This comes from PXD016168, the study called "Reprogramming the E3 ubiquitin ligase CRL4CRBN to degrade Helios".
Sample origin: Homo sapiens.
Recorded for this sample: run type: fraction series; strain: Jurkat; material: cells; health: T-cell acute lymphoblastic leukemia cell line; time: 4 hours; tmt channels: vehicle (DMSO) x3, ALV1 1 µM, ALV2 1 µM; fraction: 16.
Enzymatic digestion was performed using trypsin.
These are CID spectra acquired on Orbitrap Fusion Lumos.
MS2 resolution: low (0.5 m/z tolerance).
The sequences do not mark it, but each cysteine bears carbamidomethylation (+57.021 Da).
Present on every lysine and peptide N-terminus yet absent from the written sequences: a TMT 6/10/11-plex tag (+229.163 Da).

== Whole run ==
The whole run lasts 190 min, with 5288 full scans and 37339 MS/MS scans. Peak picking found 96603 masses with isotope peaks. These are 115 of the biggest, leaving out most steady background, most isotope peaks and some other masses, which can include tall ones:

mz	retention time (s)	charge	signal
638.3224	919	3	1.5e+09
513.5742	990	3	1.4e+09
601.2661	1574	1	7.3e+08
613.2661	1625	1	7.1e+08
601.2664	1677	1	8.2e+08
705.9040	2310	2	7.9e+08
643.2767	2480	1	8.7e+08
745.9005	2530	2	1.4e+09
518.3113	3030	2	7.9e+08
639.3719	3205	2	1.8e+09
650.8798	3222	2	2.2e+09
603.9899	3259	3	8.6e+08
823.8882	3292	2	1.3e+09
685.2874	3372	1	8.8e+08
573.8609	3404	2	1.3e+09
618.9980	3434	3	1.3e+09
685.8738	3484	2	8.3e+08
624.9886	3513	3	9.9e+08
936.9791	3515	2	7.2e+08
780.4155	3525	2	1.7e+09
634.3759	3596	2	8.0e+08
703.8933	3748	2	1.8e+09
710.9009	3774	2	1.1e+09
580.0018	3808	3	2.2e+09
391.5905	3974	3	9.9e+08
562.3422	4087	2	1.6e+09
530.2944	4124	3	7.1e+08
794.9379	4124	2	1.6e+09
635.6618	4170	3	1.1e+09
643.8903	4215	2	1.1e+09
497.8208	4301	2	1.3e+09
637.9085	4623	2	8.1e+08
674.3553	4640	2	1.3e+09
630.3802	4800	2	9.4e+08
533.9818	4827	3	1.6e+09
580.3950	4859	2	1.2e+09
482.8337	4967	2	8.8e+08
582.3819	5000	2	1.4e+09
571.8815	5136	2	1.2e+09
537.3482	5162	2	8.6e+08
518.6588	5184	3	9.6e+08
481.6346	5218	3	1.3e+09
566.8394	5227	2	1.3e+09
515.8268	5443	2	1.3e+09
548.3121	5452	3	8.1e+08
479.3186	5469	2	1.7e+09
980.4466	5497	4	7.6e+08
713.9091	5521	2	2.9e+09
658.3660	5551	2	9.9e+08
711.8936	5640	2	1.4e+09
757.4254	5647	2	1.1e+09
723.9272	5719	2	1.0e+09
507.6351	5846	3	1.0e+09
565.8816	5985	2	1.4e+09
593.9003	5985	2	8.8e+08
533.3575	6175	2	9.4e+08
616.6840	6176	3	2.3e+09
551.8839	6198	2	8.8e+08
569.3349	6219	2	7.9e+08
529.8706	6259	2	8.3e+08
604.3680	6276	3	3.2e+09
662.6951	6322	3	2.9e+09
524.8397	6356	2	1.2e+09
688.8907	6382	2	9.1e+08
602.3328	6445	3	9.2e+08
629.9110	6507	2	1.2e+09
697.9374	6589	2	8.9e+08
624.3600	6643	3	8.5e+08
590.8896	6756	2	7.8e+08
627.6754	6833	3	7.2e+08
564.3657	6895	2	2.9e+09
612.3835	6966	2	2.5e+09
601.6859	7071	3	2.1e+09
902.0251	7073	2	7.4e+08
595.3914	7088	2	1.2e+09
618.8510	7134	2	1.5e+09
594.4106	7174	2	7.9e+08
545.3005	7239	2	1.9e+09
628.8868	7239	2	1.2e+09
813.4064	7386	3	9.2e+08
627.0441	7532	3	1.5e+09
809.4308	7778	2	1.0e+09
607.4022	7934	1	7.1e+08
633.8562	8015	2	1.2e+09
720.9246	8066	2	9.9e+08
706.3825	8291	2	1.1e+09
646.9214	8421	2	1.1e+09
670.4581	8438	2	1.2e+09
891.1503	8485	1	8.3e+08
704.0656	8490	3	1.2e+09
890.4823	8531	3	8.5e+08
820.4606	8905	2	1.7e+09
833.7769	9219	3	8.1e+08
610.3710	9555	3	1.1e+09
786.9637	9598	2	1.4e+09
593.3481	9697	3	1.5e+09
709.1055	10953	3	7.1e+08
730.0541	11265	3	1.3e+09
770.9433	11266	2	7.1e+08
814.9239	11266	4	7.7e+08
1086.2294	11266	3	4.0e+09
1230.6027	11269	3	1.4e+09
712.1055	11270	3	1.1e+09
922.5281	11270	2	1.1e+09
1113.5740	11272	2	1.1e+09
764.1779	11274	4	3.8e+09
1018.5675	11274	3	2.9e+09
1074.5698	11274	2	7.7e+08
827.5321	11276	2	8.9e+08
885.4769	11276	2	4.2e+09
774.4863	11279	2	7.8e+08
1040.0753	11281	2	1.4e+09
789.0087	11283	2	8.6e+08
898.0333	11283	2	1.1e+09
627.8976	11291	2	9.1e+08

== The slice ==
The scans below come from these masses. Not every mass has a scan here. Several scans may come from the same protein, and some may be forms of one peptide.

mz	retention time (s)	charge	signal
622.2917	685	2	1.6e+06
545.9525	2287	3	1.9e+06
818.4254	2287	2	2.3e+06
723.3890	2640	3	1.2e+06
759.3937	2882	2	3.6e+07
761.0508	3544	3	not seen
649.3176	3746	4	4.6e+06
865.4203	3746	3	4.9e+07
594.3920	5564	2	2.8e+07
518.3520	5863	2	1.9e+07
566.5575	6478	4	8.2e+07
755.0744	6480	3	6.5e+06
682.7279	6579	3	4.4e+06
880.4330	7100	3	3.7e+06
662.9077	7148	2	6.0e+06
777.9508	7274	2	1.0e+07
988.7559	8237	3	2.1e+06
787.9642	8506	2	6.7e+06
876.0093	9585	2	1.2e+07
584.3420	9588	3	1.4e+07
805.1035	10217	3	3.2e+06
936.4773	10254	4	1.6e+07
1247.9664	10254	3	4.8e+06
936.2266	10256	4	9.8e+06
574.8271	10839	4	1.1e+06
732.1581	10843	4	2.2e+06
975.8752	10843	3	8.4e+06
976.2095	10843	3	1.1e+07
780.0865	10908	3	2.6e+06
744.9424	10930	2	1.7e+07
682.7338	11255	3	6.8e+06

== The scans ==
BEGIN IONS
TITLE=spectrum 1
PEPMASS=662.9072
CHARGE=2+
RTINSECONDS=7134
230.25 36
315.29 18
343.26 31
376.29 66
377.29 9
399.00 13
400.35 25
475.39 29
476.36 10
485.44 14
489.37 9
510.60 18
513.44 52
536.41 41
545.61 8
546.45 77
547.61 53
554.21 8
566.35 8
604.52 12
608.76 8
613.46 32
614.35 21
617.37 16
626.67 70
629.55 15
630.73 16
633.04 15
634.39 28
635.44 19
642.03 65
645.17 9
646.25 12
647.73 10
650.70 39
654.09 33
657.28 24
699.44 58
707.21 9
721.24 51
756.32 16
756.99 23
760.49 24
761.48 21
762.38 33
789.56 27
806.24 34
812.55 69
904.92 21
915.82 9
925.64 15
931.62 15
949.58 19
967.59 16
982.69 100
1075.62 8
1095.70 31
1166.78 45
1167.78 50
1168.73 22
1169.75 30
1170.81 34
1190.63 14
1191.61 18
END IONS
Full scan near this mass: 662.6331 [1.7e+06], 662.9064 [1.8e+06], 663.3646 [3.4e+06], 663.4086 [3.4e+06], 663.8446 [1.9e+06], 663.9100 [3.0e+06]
Sequence: IGILYCK (confidence 0.99)
Fragment ions: 315.29 (a1), 343.26 (b1), 376.29 (y1), 377.29 (y1 isotope), 400.35 (b2), 485.44 (a3), 513.44 (b3), 536.41 (y2), 626.67 (b4), 654.09 (p-H2O^2), 699.44 (y3), 789.56 (b5), 812.55 (y4), 925.64 (y5), 931.62 (b6-H2O), 949.58 (b6), 982.69 (y6)

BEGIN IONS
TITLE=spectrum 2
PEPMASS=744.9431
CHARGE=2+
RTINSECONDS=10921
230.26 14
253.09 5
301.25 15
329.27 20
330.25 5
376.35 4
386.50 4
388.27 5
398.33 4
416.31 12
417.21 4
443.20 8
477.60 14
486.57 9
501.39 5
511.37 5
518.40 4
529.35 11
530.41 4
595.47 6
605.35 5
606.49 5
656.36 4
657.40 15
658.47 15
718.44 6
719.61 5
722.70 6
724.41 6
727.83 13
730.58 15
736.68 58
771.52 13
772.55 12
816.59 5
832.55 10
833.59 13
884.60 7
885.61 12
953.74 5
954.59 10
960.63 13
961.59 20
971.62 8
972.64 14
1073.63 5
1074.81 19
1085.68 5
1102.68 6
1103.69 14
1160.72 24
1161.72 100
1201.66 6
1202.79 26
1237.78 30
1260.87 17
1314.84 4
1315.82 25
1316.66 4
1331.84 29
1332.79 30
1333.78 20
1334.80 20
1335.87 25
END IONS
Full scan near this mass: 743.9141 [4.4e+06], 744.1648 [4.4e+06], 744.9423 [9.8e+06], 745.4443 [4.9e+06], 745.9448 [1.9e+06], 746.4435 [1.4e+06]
Sequence: VSLQNLSMVLR (confidence 0.99)
Fragment ions: 301.25 (a1), 329.27 (b1), 388.27 (a2), 398.33 (b2-H2O), 416.31 (b2), 417.21 (b2 isotope), 511.37 (b3-H2O), 518.40 (y4), 529.35 (b3), 530.41 (b3 isotope), 605.35 (y5), 657.40 (b4), 718.44 (y6), 771.52 (b5), 832.55 (y7), 884.60 (b6), 953.74 (b7-H2O), 954.59 (b7-NH3), 960.63 (y8), 971.62 (b7), 1073.63 (y9), 1085.68 (b8-NH3), 1102.68 (b8), 1160.72 (y10), 1201.66 (b9), 1314.84 (b10)

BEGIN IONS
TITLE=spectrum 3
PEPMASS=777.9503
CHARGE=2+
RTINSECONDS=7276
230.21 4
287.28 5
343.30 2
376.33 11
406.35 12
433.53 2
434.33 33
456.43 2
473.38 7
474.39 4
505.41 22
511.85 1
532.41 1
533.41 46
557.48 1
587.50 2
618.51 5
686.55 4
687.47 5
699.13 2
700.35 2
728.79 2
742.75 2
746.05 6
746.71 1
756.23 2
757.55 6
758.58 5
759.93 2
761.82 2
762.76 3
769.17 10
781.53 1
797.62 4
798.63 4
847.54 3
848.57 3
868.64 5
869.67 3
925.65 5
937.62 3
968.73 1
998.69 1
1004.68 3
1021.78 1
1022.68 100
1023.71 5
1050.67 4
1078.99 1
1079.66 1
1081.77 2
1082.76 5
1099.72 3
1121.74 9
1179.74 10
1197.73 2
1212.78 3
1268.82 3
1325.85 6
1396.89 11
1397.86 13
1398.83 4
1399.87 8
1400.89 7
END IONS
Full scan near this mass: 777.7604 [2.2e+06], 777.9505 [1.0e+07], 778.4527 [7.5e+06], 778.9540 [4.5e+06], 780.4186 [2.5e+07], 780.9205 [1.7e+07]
Sequence: GFVPGSYLEK (confidence 0.99)
Fragment ions: 287.28 (b1), 376.33 (y1), 406.35 (a2), 434.33 (b2), 505.41 (y2 or a3), 533.41 (b3), 618.51 (y3), 687.47 (b5), 769.17 (p-H2O^2), 781.53 (y4), 868.64 (y5), 869.67 (y5 isotope), 925.65 (y6), 937.62 (b7), 1004.68 (y7-H2O), 1022.68 (y7), 1023.71 (y7 isotope), 1050.67 (b8), 1121.74 (y8), 1179.74 (b9), 1268.82 (y9)

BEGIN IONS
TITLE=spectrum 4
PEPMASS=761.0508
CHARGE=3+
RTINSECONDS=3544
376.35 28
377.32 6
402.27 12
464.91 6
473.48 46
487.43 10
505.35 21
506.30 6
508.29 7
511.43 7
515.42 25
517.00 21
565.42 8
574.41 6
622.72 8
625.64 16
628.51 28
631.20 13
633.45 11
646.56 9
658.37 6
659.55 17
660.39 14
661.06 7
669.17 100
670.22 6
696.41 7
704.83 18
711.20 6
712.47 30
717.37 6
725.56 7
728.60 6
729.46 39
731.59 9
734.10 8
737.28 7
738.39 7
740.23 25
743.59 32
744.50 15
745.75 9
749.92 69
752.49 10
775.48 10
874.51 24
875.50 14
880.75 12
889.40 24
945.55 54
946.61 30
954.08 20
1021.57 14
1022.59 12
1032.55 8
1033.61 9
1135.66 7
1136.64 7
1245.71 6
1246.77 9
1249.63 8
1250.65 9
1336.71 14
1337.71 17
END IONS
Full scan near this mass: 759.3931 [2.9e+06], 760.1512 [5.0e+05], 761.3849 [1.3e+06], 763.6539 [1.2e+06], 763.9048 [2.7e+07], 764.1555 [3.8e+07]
Sequence: ADTEEVFNNSPTNQEK (confidence 0.99)
Fragment ions: 376.35 (y1), 377.32 (y1 isotope), 473.48 (y6^2), 487.43 (y2-H2O), 505.35 (y2), 506.30 (y2 isotope), 517.00 (y7^2), 625.64 (b9^2), 631.20 (y9^2), 633.45 (y3), 669.17 (b10^2), 704.83 (y10^2), 717.37 (b11^2), 729.46 (y4-H2O), 775.48 (b5), 874.51 (b6), 875.50 (b6 isotope), 889.40 (b14^2), 945.55 (y6), 946.61 (y6 isotope), 1021.57 (b7), 1032.55 (y7), 1135.66 (b8), 1249.63 (b9), 1336.71 (b10)

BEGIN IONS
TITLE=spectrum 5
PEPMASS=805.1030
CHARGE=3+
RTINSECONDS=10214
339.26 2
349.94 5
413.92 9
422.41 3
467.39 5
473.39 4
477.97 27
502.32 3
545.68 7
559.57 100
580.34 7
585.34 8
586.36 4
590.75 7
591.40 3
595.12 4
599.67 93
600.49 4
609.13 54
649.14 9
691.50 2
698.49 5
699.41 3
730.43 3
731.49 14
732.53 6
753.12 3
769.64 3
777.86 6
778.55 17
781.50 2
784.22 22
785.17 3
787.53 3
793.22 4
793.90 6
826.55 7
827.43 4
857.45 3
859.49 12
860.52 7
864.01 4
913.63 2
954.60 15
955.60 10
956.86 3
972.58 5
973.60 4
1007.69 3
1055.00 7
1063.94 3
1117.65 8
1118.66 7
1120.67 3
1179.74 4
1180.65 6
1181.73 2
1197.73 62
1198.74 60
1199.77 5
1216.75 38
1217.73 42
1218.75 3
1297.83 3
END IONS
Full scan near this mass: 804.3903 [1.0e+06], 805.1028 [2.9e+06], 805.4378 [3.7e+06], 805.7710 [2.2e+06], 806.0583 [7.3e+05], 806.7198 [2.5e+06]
Sequence: EPELQQYVPQLQNN[Deamidated]TILR (confidence 0.60) or EPELQQYVPQLQN[Deamidated]NTILR (confidence 0.35)
Fragment ions (best match): 413.92 (b5^2), 477.97 (b6^2 or y8-H2O^2), 502.32 (y4), 559.57 (b7^2), 585.34 (b3), 586.36 (b3 isotope), 599.67 (y10^2), 609.13 (b8^2), 649.14 (y11^2), 698.49 (b4), 699.41 (b4 isotope), 730.43 (y12^2), 731.49 (y6), 732.53 (y6 isotope), 826.55 (b5), 827.43 (b5 isotope), 859.49 (y7), 860.52 (y7 isotope), 954.60 (b6), 972.58 (y8), 1117.65 (b7), 1118.66 (b7 isotope), 1179.74 (y10-H2O), 1197.73 (y10), 1216.75 (b8)

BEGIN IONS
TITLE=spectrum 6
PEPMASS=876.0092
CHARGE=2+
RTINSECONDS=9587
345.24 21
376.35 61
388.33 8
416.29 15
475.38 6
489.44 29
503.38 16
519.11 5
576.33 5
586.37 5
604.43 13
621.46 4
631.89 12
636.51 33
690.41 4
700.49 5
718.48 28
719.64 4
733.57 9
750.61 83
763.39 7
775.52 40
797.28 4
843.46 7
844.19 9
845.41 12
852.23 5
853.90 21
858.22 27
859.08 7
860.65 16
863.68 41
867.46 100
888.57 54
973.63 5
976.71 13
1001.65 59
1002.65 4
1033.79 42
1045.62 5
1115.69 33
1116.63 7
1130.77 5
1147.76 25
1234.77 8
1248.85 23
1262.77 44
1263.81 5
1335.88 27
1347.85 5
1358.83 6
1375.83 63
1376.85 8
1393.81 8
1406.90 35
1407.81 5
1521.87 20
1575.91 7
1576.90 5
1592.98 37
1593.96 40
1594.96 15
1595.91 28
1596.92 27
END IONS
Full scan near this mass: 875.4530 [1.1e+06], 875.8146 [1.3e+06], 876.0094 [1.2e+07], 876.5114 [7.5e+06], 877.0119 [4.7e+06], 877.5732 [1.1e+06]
Sequence: DASTNGLINFIK (confidence 0.99)
Fragment ions: 345.24 (b1), 376.35 (y1), 388.33 (a2), 416.29 (b2), 475.38 (a3), 489.44 (y2), 503.38 (b3), 576.33 (a4), 586.37 (b4-H2O), 604.43 (b4), 636.51 (y3), 690.41 (a5), 700.49 (b5-H2O), 718.48 (b5), 719.64 (b5 isotope), 733.57 (y4-NH3), 750.61 (y4), 775.52 (b6), 860.65 (a7), 863.68 (y5), 867.46 (p-H2O^2), 888.57 (b7), 973.63 (a8), 976.71 (y6), 1001.65 (b8), 1002.65 (b8 isotope), 1033.79 (y7), 1115.69 (b9), 1116.63 (b9 isotope), 1130.77 (y8-NH3), 1147.76 (y8), 1234.77 (a10), 1248.85 (y9), 1262.77 (b10), 1263.81 (b10 isotope), 1335.88 (y10), 1347.85 (a11), 1358.83 (b11-NH3), 1375.83 (b11), 1376.85 (b11 isotope), 1406.90 (y11), 1407.81 (y11 isotope)

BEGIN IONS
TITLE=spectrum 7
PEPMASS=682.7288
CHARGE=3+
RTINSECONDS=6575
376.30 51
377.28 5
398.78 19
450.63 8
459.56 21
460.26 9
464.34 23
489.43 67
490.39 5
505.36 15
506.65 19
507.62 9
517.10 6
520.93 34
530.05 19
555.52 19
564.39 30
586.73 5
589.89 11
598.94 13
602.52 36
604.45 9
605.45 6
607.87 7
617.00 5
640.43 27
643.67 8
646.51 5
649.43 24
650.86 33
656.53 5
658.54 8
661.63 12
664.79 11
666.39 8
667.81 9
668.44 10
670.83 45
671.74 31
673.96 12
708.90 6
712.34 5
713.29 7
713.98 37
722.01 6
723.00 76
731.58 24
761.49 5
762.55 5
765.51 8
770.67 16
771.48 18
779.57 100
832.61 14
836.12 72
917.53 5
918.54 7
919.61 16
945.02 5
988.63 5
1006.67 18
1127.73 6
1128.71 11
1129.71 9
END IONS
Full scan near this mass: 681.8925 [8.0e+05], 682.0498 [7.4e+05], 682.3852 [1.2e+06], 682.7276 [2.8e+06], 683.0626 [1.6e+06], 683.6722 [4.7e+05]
Sequence: LTSHQMLSSTEILK (confidence 0.99)
Fragment ions: 376.30 (y1), 377.28 (y1 isotope), 398.78 (b5^2), 464.34 (b6^2), 489.43 (y2), 490.39 (y2 isotope), 520.93 (b7^2), 555.52 (b8-H2O^2), 564.39 (b8^2), 598.94 (b9-H2O^2), 602.52 (y3), 607.87 (b9^2), 617.00 (y9-H2O^2), 640.43 (a4), 649.43 (b10-H2O^2), 658.54 (b10^2), 668.44 (b4), 713.98 (b11-H2O^2), 723.00 (b11^2), 731.58 (y4), 770.67 (b12-H2O^2), 779.57 (b12^2), 832.61 (y5), 836.12 (b13^2), 919.61 (y6), 988.63 (y7-H2O), 1006.67 (y7), 1127.73 (b8)

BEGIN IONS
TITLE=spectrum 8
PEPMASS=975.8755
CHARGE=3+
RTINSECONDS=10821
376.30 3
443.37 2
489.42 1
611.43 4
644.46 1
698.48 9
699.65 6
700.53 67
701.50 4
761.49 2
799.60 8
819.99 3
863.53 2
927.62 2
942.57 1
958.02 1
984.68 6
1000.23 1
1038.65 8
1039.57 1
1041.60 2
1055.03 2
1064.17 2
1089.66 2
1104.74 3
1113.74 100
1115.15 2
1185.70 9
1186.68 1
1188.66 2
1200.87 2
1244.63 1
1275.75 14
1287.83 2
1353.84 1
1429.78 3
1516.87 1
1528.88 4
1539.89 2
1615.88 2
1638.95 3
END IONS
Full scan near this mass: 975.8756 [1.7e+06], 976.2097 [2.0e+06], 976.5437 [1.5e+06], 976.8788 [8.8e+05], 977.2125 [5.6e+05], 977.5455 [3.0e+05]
Sequence: VNPASPSGVFPASVVSSEGQVPNLK (confidence 0.99)
Fragment ions: 376.30 (y1), 443.37 (b2), 489.42 (y2), 611.43 (b4), 698.48 (b5), 700.53 (y4), 701.50 (y4 isotope), 761.49 (b14-H2O^2), 799.60 (y5), 819.99 (b15^2), 863.53 (b16^2), 927.62 (y6), 984.68 (y7), 1038.65 (b9), 1039.57 (b9 isotope), 1064.17 (b20^2), 1104.74 (b21-H2O^2), 1113.74 (y8), 1185.70 (b10), 1186.68 (b10 isotope), 1275.75 (b24^2), 1287.83 (y10), 1353.84 (b12), 1539.89 (b14), 1638.95 (b15)

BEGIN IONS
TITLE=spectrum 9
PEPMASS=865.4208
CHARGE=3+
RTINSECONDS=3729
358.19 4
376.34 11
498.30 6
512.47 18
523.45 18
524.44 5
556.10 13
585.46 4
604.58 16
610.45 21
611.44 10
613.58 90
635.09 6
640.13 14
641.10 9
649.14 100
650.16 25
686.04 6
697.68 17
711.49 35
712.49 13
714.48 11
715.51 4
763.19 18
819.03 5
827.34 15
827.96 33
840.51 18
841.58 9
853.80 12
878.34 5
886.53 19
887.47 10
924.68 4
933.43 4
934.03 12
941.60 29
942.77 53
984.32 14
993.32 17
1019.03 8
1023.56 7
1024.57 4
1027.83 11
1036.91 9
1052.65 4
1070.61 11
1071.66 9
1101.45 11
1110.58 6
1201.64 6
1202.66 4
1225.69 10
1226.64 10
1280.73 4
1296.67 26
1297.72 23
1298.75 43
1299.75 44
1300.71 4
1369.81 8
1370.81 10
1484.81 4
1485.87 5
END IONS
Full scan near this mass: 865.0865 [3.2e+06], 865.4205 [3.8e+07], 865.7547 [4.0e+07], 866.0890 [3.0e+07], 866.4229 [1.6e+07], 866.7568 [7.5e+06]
Sequence: QNLEGDHSDAPMETETSFK (confidence 0.99)
Fragment ions: 376.34 (y1), 512.47 (b7^2), 523.45 (y2), 524.44 (y2 isotope), 556.10 (b8^2), 585.46 (b3), 604.58 (b9-H2O^2), 610.45 (y3), 611.44 (y3 isotope), 613.58 (b9^2), 649.14 (b10^2), 697.68 (b11^2), 711.49 (y4), 712.49 (y4 isotope), 714.48 (b4), 715.51 (b4 isotope), 763.19 (b12^2), 827.34 (b13^2), 840.51 (y5), 841.58 (y5 isotope), 886.53 (b6), 887.47 (b6 isotope), 933.43 (b15-H2O^2), 941.60 (y6), 942.77 (b15^2), 993.32 (b16^2), 1023.56 (b7), 1024.57 (b7 isotope), 1036.91 (b17^2), 1052.65 (y7-H2O), 1070.61 (y7), 1071.66 (y7 isotope), 1110.58 (b8), 1201.64 (y8), 1202.66 (y8 isotope), 1225.69 (b9), 1226.64 (b9 isotope), 1280.73 (y9-H2O), 1296.67 (b10), 1297.72 (b10 isotope), 1298.75 (y9), 1369.81 (y10), 1484.81 (y11), 1485.87 (y11 isotope)

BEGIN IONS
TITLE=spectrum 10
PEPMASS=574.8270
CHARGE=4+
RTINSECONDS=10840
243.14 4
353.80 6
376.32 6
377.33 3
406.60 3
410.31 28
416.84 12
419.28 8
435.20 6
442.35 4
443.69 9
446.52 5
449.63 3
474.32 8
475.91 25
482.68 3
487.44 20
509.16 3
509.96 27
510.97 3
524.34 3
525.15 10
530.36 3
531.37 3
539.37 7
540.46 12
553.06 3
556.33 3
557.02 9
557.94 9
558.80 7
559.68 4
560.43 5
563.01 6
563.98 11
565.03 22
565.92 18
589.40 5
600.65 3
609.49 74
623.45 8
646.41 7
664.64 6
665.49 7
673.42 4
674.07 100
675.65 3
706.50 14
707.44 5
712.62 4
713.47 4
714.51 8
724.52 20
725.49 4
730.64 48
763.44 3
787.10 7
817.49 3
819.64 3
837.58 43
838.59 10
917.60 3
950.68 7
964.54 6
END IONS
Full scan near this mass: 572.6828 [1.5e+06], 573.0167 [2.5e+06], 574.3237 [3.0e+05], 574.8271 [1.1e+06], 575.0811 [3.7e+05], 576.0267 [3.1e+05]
Sequence: FFVTLLEAQADYHRK (confidence 0.99)
Fragment ions: 376.32 (y1), 416.84 (y4^2), 474.32 (y5^2), 475.91 (b6^2), 487.44 (y10^3), 509.96 (y6^2), 524.34 (b2), 525.15 (y11^3), 540.46 (b7^2), 565.03 (y7-H2O^2), 609.49 (y8^2), 623.45 (b3), 674.07 (y9^2), 706.50 (b4-H2O), 707.44 (b4-H2O isotope), 724.52 (b4), 725.49 (b4 isotope), 730.64 (y10^2), 787.10 (y11^2), 837.58 (b5 or y12^2), 950.68 (b6)

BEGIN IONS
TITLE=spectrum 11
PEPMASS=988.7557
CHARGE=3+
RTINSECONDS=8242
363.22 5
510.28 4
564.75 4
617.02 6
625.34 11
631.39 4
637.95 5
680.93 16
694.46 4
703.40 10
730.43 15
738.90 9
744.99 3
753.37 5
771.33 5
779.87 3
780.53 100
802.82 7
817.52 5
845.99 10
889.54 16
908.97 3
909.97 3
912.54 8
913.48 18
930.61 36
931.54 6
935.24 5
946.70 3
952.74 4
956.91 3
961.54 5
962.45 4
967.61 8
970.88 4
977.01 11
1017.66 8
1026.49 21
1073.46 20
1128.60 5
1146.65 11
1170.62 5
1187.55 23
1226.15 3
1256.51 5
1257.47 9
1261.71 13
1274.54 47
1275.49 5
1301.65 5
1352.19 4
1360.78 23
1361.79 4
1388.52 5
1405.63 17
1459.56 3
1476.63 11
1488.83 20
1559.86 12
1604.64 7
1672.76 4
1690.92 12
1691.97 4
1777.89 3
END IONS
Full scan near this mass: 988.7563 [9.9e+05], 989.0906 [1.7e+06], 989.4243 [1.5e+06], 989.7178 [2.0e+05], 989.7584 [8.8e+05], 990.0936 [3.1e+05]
Sequence: EELESISEDVQAMSNCCQDM[Oxidation]TSR (confidence 0.99)
Fragment ions: 363.22 (y3), 510.28 (y4), 625.34 (y5), 637.95 (y10^2), 680.93 (b10^2), 694.46 (y11-H2O^2), 703.40 (y11^2), 730.43 (b4), 738.90 (y12^2), 744.99 (b11^2), 753.37 (y6), 780.53 (b12^2), 802.82 (y13^2), 817.52 (b5), 845.99 (b13^2), 889.54 (b14^2), 912.54 (b6-H2O), 913.48 (y7), 930.61 (b6), 931.54 (b6 isotope), 946.70 (b15^2), 1017.66 (b7), 1026.49 (b16^2), 1073.46 (y8), 1128.60 (b8-H2O), 1146.65 (b8), 1187.55 (y9), 1256.51 (y10-H2O), 1257.47 (y10-NH3), 1261.71 (b9), 1274.54 (y10), 1275.49 (y10 isotope), 1301.65 (b20^2), 1352.19 (b21^2), 1360.78 (b10), 1361.79 (b10 isotope), 1388.52 (y11-NH3), 1405.63 (y11), 1459.56 (y12-NH3), 1476.63 (y12), 1488.83 (b11), 1559.86 (b12), 1604.64 (y13), 1690.92 (b13), 1691.97 (b13 isotope), 1777.89 (b14)

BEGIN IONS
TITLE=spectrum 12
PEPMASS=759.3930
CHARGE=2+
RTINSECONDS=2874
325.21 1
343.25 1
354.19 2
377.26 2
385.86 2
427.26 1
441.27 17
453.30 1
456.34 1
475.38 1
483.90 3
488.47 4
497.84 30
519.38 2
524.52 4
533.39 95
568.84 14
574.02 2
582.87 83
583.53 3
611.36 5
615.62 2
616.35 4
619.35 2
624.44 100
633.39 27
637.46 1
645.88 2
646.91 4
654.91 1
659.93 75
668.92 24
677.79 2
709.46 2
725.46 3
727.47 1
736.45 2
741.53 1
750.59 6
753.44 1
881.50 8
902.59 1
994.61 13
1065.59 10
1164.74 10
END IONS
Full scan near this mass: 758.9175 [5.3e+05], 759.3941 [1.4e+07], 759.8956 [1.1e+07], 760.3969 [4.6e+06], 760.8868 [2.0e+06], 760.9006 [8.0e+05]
Sequence: EEQHQLAVTAY (confidence 0.99)
Fragment ions: 441.27 (b5^2), 453.30 (y4), 488.47 (b2), 497.84 (b6^2), 533.39 (b7^2), 582.87 (b8^2), 616.35 (b3), 624.44 (b9-H2O^2), 633.39 (b9^2), 659.93 (b10-H2O^2), 668.92 (b10^2), 725.46 (a4), 736.45 (b4-NH3), 750.59 (p-H2O^2), 753.44 (b4), 881.50 (b5), 994.61 (b6), 1065.59 (b7), 1164.74 (b8)

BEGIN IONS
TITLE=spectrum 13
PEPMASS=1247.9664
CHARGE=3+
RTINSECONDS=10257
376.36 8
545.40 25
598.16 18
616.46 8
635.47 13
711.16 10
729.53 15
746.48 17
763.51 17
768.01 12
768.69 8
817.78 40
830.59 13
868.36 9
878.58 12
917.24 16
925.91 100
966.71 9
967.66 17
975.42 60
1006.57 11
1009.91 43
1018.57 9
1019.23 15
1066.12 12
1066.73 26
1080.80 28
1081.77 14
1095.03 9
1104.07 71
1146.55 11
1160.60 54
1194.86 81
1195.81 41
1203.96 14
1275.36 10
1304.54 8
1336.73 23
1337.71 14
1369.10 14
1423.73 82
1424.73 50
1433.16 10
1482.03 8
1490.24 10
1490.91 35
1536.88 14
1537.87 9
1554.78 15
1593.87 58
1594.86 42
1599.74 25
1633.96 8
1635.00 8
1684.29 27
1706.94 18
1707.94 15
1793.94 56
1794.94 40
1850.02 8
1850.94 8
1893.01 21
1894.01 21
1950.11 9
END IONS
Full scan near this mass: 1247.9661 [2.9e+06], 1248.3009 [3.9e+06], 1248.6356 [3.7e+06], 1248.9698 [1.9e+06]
Sequence: ISDAITHLNPENVTDVSLGISSNEQDQGSDK (confidence 0.99)
Fragment ions: 376.36 (y1), 545.40 (b3), 598.16 (b9^2), 616.46 (b4), 635.47 (y4), 711.16 (b11^2), 729.53 (b5), 746.48 (y5-NH3), 763.51 (y5), 768.01 (b12^2), 817.78 (b13^2), 830.59 (b6), 868.36 (b14^2), 878.58 (y6), 925.91 (b15^2), 967.66 (b7), 975.42 (b16^2), 1006.57 (y7), 1009.91 (b17-H2O^2), 1018.57 (b17^2), 1066.12 (b18-H2O^2), 1080.80 (b8), 1081.77 (b8 isotope), 1104.07 (b19^2), 1160.60 (b20^2), 1194.86 (b9), 1195.81 (b9 isotope), 1203.96 (b21^2), 1304.54 (b23^2), 1336.73 (y10), 1337.71 (y10 isotope), 1369.10 (b24^2), 1423.73 (y11), 1424.73 (y11 isotope), 1433.16 (b25^2), 1482.03 (b26-NH3^2), 1490.24 (b26^2), 1536.88 (y12), 1537.87 (y12 isotope), 1593.87 (y13), 1594.86 (y13 isotope), 1599.74 (y28^2), 1633.96 (b13), 1635.00 (b13 isotope), 1684.29 (b30^2), 1706.94 (y14), 1707.94 (y14 isotope), 1793.94 (y15), 1794.94 (y15 isotope), 1850.02 (b15), 1850.94 (b15 isotope), 1893.01 (y16), 1894.01 (y16 isotope)

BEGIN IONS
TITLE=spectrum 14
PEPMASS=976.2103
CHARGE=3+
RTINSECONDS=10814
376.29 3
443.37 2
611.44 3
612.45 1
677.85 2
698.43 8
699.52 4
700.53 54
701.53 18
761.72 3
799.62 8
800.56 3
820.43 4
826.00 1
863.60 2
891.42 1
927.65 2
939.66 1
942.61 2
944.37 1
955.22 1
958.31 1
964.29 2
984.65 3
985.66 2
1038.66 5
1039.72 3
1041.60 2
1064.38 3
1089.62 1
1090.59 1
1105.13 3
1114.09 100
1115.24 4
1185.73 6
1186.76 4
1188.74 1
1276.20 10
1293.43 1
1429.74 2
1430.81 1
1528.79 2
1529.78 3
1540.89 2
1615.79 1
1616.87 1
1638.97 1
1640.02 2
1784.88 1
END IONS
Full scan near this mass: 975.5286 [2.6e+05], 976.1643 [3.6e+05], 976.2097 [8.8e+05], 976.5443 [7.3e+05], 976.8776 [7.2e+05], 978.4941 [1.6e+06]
Sequence: VNPASPSGVFPASVVSSEGQVPNLK selected as M+1 (confidence 0.95)
Fragment ions: 376.29 (y1), 443.37 (b2), 611.44 (b4), 612.45 (b4 isotope), 698.43 (b5), 699.52 (b5 isotope), 700.53 (y4), 701.53 (y4 isotope), 761.72 (b14-H2O^2), 799.62 (y5), 800.56 (y5 isotope), 863.60 (b16^2), 927.65 (y6), 984.65 (y7), 985.66 (y7 isotope), 1038.66 (b9), 1039.72 (b9 isotope), 1064.38 (b20^2), 1185.73 (b10), 1186.76 (b10 isotope), 1638.97 (b15)

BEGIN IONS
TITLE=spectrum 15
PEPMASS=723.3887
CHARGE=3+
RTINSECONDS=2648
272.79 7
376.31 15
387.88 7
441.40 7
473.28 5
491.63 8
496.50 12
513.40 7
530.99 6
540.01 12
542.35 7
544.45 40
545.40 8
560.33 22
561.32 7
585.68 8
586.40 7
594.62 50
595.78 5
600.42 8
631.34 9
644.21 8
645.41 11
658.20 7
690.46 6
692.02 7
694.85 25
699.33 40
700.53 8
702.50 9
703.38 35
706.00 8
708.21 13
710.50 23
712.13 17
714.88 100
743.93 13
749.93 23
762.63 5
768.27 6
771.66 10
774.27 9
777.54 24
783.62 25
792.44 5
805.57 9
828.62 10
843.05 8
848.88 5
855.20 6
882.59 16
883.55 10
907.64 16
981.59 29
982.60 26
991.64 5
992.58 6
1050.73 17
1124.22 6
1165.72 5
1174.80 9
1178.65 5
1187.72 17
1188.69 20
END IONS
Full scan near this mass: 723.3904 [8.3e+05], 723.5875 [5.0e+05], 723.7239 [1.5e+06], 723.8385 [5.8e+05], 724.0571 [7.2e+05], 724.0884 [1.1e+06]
Sequence: NESPPQVPVYNNSHK (confidence 0.99)
Fragment ions: 376.31 (y1), 473.28 (b2), 496.50 (y6^2), 513.40 (y2), 540.01 (b8^2), 542.35 (b3-H2O), 560.33 (b3), 561.32 (b3 isotope), 594.62 (y8^2), 600.42 (y3), 644.21 (y9^2), 708.21 (y10^2), 828.62 (y5 or b13^2), 882.59 (b6), 883.55 (b6 isotope), 981.59 (b7), 991.64 (y6), 1187.72 (y8)

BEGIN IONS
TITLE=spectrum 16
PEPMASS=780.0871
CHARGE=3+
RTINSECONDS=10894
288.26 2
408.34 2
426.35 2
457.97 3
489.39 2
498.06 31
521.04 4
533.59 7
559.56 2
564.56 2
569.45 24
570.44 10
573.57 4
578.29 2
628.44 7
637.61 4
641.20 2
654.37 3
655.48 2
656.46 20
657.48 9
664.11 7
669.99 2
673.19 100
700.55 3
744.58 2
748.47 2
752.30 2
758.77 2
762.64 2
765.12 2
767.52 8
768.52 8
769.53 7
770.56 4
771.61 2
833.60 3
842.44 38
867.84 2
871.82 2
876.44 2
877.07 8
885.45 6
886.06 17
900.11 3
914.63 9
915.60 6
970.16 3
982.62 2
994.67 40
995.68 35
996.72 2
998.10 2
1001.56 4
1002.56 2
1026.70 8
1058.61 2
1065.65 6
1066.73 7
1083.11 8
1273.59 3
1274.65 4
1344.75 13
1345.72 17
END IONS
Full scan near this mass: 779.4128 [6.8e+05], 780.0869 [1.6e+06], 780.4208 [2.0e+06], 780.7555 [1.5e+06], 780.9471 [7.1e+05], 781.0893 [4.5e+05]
Sequence: M[Oxidation]GGYLFSGSQAPQLSPALLR (confidence 0.99)
Fragment ions: 288.26 (y2), 498.06 (y9^2), 533.59 (y10^2), 569.45 (y5), 570.44 (y5 isotope), 628.44 (b10-H2O^2), 637.61 (b10^2), 641.20 (y12^2), 654.37 (b4), 656.46 (y6), 657.48 (y6 isotope), 673.19 (b11^2), 767.52 (b5), 885.45 (b15^2), 914.63 (b6), 994.67 (y9), 1001.56 (b7), 1002.56 (b7 isotope), 1058.61 (b8), 1065.65 (y10), 1273.59 (b10), 1344.75 (b11)

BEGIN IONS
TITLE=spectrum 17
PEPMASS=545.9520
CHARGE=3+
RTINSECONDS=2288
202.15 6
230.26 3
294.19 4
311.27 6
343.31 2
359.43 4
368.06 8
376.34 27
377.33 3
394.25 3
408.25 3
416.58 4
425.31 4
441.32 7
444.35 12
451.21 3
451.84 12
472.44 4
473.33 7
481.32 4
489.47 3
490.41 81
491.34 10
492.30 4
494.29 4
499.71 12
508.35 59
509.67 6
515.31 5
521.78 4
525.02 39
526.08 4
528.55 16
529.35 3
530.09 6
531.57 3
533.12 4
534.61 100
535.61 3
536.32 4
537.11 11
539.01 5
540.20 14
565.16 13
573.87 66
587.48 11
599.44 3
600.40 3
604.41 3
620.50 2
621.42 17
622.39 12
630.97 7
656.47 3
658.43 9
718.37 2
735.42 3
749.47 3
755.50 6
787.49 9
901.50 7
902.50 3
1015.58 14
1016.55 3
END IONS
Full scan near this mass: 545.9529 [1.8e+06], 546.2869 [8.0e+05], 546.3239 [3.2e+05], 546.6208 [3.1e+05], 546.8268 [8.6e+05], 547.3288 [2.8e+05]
Sequence: DVVDENNMNK (confidence 0.99)
Fragment ions: 311.27 (y3^2), 376.34 (y1), 377.33 (y1 isotope), 394.25 (b5^2), 425.31 (y5^2), 444.35 (b2), 473.33 (y2-NH3), 490.41 (y2), 491.34 (y2 isotope), 508.35 (b7^2), 515.31 (a3), 540.20 (p-H2O^3), 573.87 (b8^2), 604.41 (y3-NH3), 621.42 (y3), 630.97 (b9^2), 658.43 (b4), 735.42 (y4), 787.49 (b5), 901.50 (b6), 902.50 (b6 isotope), 1015.58 (b7), 1016.55 (b7 isotope)

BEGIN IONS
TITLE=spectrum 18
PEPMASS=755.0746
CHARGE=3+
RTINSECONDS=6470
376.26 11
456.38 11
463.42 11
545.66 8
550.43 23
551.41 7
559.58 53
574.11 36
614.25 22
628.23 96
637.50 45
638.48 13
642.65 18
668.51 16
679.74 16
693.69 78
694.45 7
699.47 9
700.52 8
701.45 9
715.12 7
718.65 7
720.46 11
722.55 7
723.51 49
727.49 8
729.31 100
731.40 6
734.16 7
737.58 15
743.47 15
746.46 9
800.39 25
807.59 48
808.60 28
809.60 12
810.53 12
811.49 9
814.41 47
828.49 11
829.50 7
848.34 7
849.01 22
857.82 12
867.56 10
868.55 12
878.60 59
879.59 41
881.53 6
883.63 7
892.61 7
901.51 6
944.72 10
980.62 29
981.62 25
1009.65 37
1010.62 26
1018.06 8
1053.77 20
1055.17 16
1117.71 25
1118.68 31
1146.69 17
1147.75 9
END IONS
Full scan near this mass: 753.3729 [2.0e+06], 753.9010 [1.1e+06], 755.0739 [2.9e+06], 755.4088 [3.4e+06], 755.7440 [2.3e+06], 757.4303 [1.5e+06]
Sequence: FAASGGFLHHMAGLSSSK (confidence 0.99)
Fragment ions: 376.26 (y1), 463.42 (y2), 550.43 (y3), 551.41 (y3 isotope), 559.58 (b9^2), 574.11 (y9^2), 628.23 (b10^2), 637.50 (y4), 638.48 (y4 isotope), 642.65 (y10^2), 693.69 (b11^2), 720.46 (b6), 729.31 (b12^2), 807.59 (y6), 808.60 (y6 isotope), 814.41 (b14^2), 857.82 (b15^2), 867.56 (b7), 878.60 (y7), 879.59 (y7 isotope), 944.72 (b17^2), 980.62 (b8), 1009.65 (y8), 1010.62 (y8 isotope), 1117.71 (b9), 1146.69 (y9), 1147.75 (y9 isotope)

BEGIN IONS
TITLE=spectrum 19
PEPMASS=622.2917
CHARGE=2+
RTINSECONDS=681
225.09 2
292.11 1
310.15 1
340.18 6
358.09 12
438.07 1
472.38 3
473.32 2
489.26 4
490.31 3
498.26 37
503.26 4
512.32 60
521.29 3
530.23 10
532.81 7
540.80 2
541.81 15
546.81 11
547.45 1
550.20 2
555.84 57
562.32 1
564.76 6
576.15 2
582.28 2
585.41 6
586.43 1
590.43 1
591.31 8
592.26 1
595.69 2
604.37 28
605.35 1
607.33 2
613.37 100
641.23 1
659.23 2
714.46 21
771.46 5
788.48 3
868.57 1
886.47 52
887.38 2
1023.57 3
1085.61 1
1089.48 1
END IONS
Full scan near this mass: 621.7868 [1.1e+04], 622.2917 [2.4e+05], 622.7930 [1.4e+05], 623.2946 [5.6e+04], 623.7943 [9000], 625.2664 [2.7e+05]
Compared with scan 9, the neutral mass is about 1350.67 Da lighter. The peaks in common include scan 9's b3, b4, b7, b7^2 and b8^2.
Sequence: QNLEGDHSD (confidence 0.98)
Fragment ions: 340.18 (y3-H2O), 358.09 (y3), 472.38 (b2), 512.32 (b7^2), 530.23 (y5), 546.81 (b8-H2O^2), 555.84 (b8^2), 585.41 (b3), 586.43 (b3 isotope), 613.37 (p-H2O^2), 659.23 (y6), 714.46 (b4), 771.46 (b5), 886.47 (y8 or b6), 1023.57 (b7)

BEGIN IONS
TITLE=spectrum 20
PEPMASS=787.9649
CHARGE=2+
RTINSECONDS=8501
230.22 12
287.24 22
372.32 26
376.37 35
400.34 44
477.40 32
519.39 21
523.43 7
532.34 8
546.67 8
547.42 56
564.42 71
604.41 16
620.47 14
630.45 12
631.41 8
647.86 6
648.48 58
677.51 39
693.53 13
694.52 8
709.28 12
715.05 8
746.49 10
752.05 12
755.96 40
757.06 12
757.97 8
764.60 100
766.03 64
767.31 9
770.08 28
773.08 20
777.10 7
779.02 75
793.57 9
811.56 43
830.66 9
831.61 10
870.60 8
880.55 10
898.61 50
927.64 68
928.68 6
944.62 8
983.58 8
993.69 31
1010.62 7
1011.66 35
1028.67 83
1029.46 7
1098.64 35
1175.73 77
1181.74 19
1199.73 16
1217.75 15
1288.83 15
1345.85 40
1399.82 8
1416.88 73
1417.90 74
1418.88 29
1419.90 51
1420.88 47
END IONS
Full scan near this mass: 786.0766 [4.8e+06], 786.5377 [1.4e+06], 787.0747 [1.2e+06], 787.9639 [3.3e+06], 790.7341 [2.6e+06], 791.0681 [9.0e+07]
Sequence: GLFTYSLSTK (confidence 0.99)
Fragment ions: 287.24 (b1), 372.32 (a2), 376.37 (y1), 400.34 (b2), 477.40 (y2), 519.39 (a3), 547.42 (b3), 564.42 (y3), 620.47 (a4), 630.45 (b4-H2O), 648.48 (b4), 677.51 (y4), 746.49 (y5-H2O), 764.60 (y5), 779.02 (p-H2O^2), 793.57 (b5-H2O), 811.56 (b5), 870.60 (a6), 880.55 (b6-H2O), 898.61 (b6), 927.64 (y6), 928.68 (y6 isotope), 983.58 (a7), 993.69 (b7-H2O), 1010.62 (y7-H2O), 1011.66 (b7), 1028.67 (y7), 1098.64 (b8), 1175.73 (y8), 1181.74 (b9-H2O), 1199.73 (b9), 1288.83 (y9)

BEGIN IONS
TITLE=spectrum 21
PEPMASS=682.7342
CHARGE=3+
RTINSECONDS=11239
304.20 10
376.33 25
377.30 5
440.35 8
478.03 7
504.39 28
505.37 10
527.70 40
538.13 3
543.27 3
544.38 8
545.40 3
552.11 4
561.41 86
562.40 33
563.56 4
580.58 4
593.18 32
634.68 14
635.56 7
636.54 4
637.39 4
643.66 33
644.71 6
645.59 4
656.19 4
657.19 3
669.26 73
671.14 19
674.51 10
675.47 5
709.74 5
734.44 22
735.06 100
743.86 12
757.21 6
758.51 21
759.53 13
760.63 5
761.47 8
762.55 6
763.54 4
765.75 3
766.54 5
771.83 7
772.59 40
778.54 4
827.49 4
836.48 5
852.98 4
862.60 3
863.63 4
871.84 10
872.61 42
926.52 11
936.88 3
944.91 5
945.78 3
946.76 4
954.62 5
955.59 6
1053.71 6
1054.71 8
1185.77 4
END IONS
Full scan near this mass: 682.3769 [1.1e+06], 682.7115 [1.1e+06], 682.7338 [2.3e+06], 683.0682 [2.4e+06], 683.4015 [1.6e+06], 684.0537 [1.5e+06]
Sequence: VAMQVPVVMTSLGQK (confidence 0.99)
Fragment ions: 376.33 (y1), 377.30 (y1 isotope), 478.03 (b7^2), 504.39 (y2), 505.37 (y2 isotope), 527.70 (b8^2), 544.38 (y3-NH3), 545.40 (y3-NH3 isotope), 561.41 (y3), 562.40 (y3 isotope), 593.18 (b9^2), 634.68 (b10-H2O^2), 643.66 (b10^2), 674.51 (y4), 675.47 (y4 isotope), 734.44 (b12-H2O^2), 743.86 (b12^2), 758.51 (b5 or y12^2), 761.47 (y5), 862.60 (y6), 954.62 (b7), 1053.71 (b8)

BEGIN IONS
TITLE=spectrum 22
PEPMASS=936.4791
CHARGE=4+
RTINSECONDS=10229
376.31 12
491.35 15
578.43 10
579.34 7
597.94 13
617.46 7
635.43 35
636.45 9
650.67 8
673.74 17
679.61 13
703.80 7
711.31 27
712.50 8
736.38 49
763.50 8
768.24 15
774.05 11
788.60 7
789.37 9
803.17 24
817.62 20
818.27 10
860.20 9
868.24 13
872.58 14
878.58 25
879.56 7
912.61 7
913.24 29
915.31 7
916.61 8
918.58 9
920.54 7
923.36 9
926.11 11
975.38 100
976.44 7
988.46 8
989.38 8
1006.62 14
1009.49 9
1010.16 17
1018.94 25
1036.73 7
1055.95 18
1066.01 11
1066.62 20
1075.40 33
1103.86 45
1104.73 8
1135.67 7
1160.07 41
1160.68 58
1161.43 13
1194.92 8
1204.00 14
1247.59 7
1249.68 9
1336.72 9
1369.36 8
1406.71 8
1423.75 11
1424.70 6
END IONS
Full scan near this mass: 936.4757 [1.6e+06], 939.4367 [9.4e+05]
Sequence: ISDAITHLN[Deamidated]PENVTDVSLGISSNEQDQGSDK (confidence 0.35) or ISDAITHLNPEN[Deamidated]VTDVSLGISSNEQDQGSDK (confidence 0.35) or ISDAITHLNPENVTDVSLGISSNEQDQGSDK selected as M+1 (confidence 0.15)
Fragment ions (best match): 376.31 (y1), 491.35 (y2), 578.43 (y3), 617.46 (y4-H2O), 635.43 (y4), 636.45 (y4 isotope), 763.50 (y5), 818.27 (b13^2), 878.58 (y6), 879.56 (y6 isotope), 926.11 (b15^2), 975.38 (b16^2), 988.46 (y7-H2O), 1006.62 (y7), 1010.16 (b17-H2O^2), 1018.94 (b17^2), 1066.62 (b18-H2O^2), 1075.40 (b18^2), 1135.67 (y8), 1160.68 (b20^2), 1247.59 (b22^2), 1249.68 (y9), 1336.72 (y10), 1369.36 (b24^2), 1406.71 (y11-NH3), 1423.75 (y11), 1424.70 (y11 isotope)

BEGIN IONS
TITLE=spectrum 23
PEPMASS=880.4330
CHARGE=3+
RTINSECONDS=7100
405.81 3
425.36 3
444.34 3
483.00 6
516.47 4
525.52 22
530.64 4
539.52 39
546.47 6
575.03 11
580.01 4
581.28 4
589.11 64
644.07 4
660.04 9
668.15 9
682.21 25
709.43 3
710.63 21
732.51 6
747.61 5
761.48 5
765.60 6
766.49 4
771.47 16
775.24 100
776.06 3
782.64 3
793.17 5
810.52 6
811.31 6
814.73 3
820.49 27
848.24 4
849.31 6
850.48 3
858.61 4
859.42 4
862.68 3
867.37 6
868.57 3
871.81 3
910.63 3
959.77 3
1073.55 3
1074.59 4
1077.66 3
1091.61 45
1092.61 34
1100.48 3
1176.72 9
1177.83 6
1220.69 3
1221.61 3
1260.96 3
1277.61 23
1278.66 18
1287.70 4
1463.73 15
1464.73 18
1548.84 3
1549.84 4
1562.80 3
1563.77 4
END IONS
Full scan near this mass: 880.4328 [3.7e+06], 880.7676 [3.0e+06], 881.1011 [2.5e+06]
Sequence: VDHQTGPIVWGEPGTNGQHAFY (confidence 0.99)
Fragment ions: 405.81 (b5^2), 444.34 (b2), 483.00 (b7^2), 539.52 (b8^2), 546.47 (y10^2), 581.28 (b3), 589.11 (b9^2), 682.21 (b10^2), 709.43 (b4), 710.63 (b11^2), 732.51 (y13^2), 771.47 (y21^3 or b20^3), 775.24 (b12^2), 810.52 (b5), 820.49 (b21^3), 867.37 (b6), 868.57 (b6 isotope), 959.77 (b16^2), 1073.55 (y10-H2O), 1074.59 (y10-NH3), 1077.66 (b8), 1091.61 (y10), 1092.61 (y10 isotope), 1176.72 (b9), 1177.83 (b9 isotope), 1277.61 (y12), 1278.66 (y12 isotope), 1463.73 (y13), 1548.84 (b12), 1549.84 (b12 isotope), 1562.80 (y14), 1563.77 (y14 isotope)

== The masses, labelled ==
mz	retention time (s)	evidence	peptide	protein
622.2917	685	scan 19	QNLEGDHSD	HSPA4L
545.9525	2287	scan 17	DVVDENNMNK	NF1
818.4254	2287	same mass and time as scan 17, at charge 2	DVVDENNMNK	NF1
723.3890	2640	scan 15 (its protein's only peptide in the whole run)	NESPPQVPVYNNSHK	CASP8AP2 (rests on one peptide)
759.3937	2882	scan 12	EEQHQLAVTAY	EIF3A
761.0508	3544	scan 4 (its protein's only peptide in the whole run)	ADTEEVFNNSPTNQEK	METTL25 (rests on one peptide)
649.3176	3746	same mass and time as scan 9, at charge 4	QNLEGDHSDAPMETETSFK	HSPA4L
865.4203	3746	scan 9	QNLEGDHSDAPMETETSFK	HSPA4L
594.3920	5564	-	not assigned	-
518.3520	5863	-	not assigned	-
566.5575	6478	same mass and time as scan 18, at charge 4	FAASGGFLHHMAGLSSSK	POLDIP3
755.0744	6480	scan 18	FAASGGFLHHMAGLSSSK	POLDIP3
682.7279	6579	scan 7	LTSHQMLSSTEILK	NF1
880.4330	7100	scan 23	VDHQTGPIVWGEPGTNGQHAFY	GPI
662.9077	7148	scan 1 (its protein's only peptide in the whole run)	IGILYCK	SIPA1L2 (rests on one peptide)
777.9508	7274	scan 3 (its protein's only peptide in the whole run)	GFVPGSYLEK	PSTPIP1 (rests on one peptide)
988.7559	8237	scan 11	EELESISEDVQAMSNCCQDM[Oxidation]TSR	COG6
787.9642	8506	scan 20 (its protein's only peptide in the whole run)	GLFTYSLSTK	FZR1 (rests on one peptide)
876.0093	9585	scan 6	DASTNGLINFIK	GPI
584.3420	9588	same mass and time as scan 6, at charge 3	DASTNGLINFIK	GPI
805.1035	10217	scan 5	EPELQQYVPQLQNN[Deamidated]TILR (site uncertain)	EIF3A
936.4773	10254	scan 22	ISDAITHLN[Deamidated]PENVTDVSLGISSNEQDQGSDK (uncertain)	CNOT10
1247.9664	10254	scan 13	ISDAITHLNPENVTDVSLGISSNEQDQGSDK	CNOT10
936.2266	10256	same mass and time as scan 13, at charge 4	ISDAITHLNPENVTDVSLGISSNEQDQGSDK	CNOT10
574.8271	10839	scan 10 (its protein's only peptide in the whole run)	FFVTLLEAQADYHRK	ARHGAP17 (rests on one peptide)
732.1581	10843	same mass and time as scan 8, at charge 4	VNPASPSGVFPASVVSSEGQVPNLK	LCMT2
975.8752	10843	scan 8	VNPASPSGVFPASVVSSEGQVPNLK	LCMT2
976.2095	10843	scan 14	VNPASPSGVFPASVVSSEGQVPNLK selected as M+1	LCMT2
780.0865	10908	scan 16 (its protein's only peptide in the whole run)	M[Oxidation]GGYLFSGSQAPQLSPALLR	FBXL12 (rests on one peptide)
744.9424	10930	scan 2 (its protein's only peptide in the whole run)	VSLQNLSMVLR	TTC5 (rests on one peptide)
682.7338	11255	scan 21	VAMQVPVVMTSLGQK	ELF2

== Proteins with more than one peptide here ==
- Scans 5 and 12: 2 peptides of Eukaryotic translation initiation factor 3 subunit A (EIF3A, Q14152). These scans cover residues 421-438 and 547-557 of its 1382 residues.
- Scans 6 and 23: 2 peptides of Glucose-6-phosphate isomerase (GPI, P06744). These scans cover residues 371-392 and 539-550 of its 558 residues.
- Scans 7 and 17: 2 peptides of Neurofibromin (NF1, P21359). These scans cover residues 287-296 and 585-598 of its 2839 residues.
- Scans 9 and 19: 2 peptides of Heat shock 70 kDa protein 4L (HSPA4L, O95757). These scans cover residues 501-519 of its 839 residues.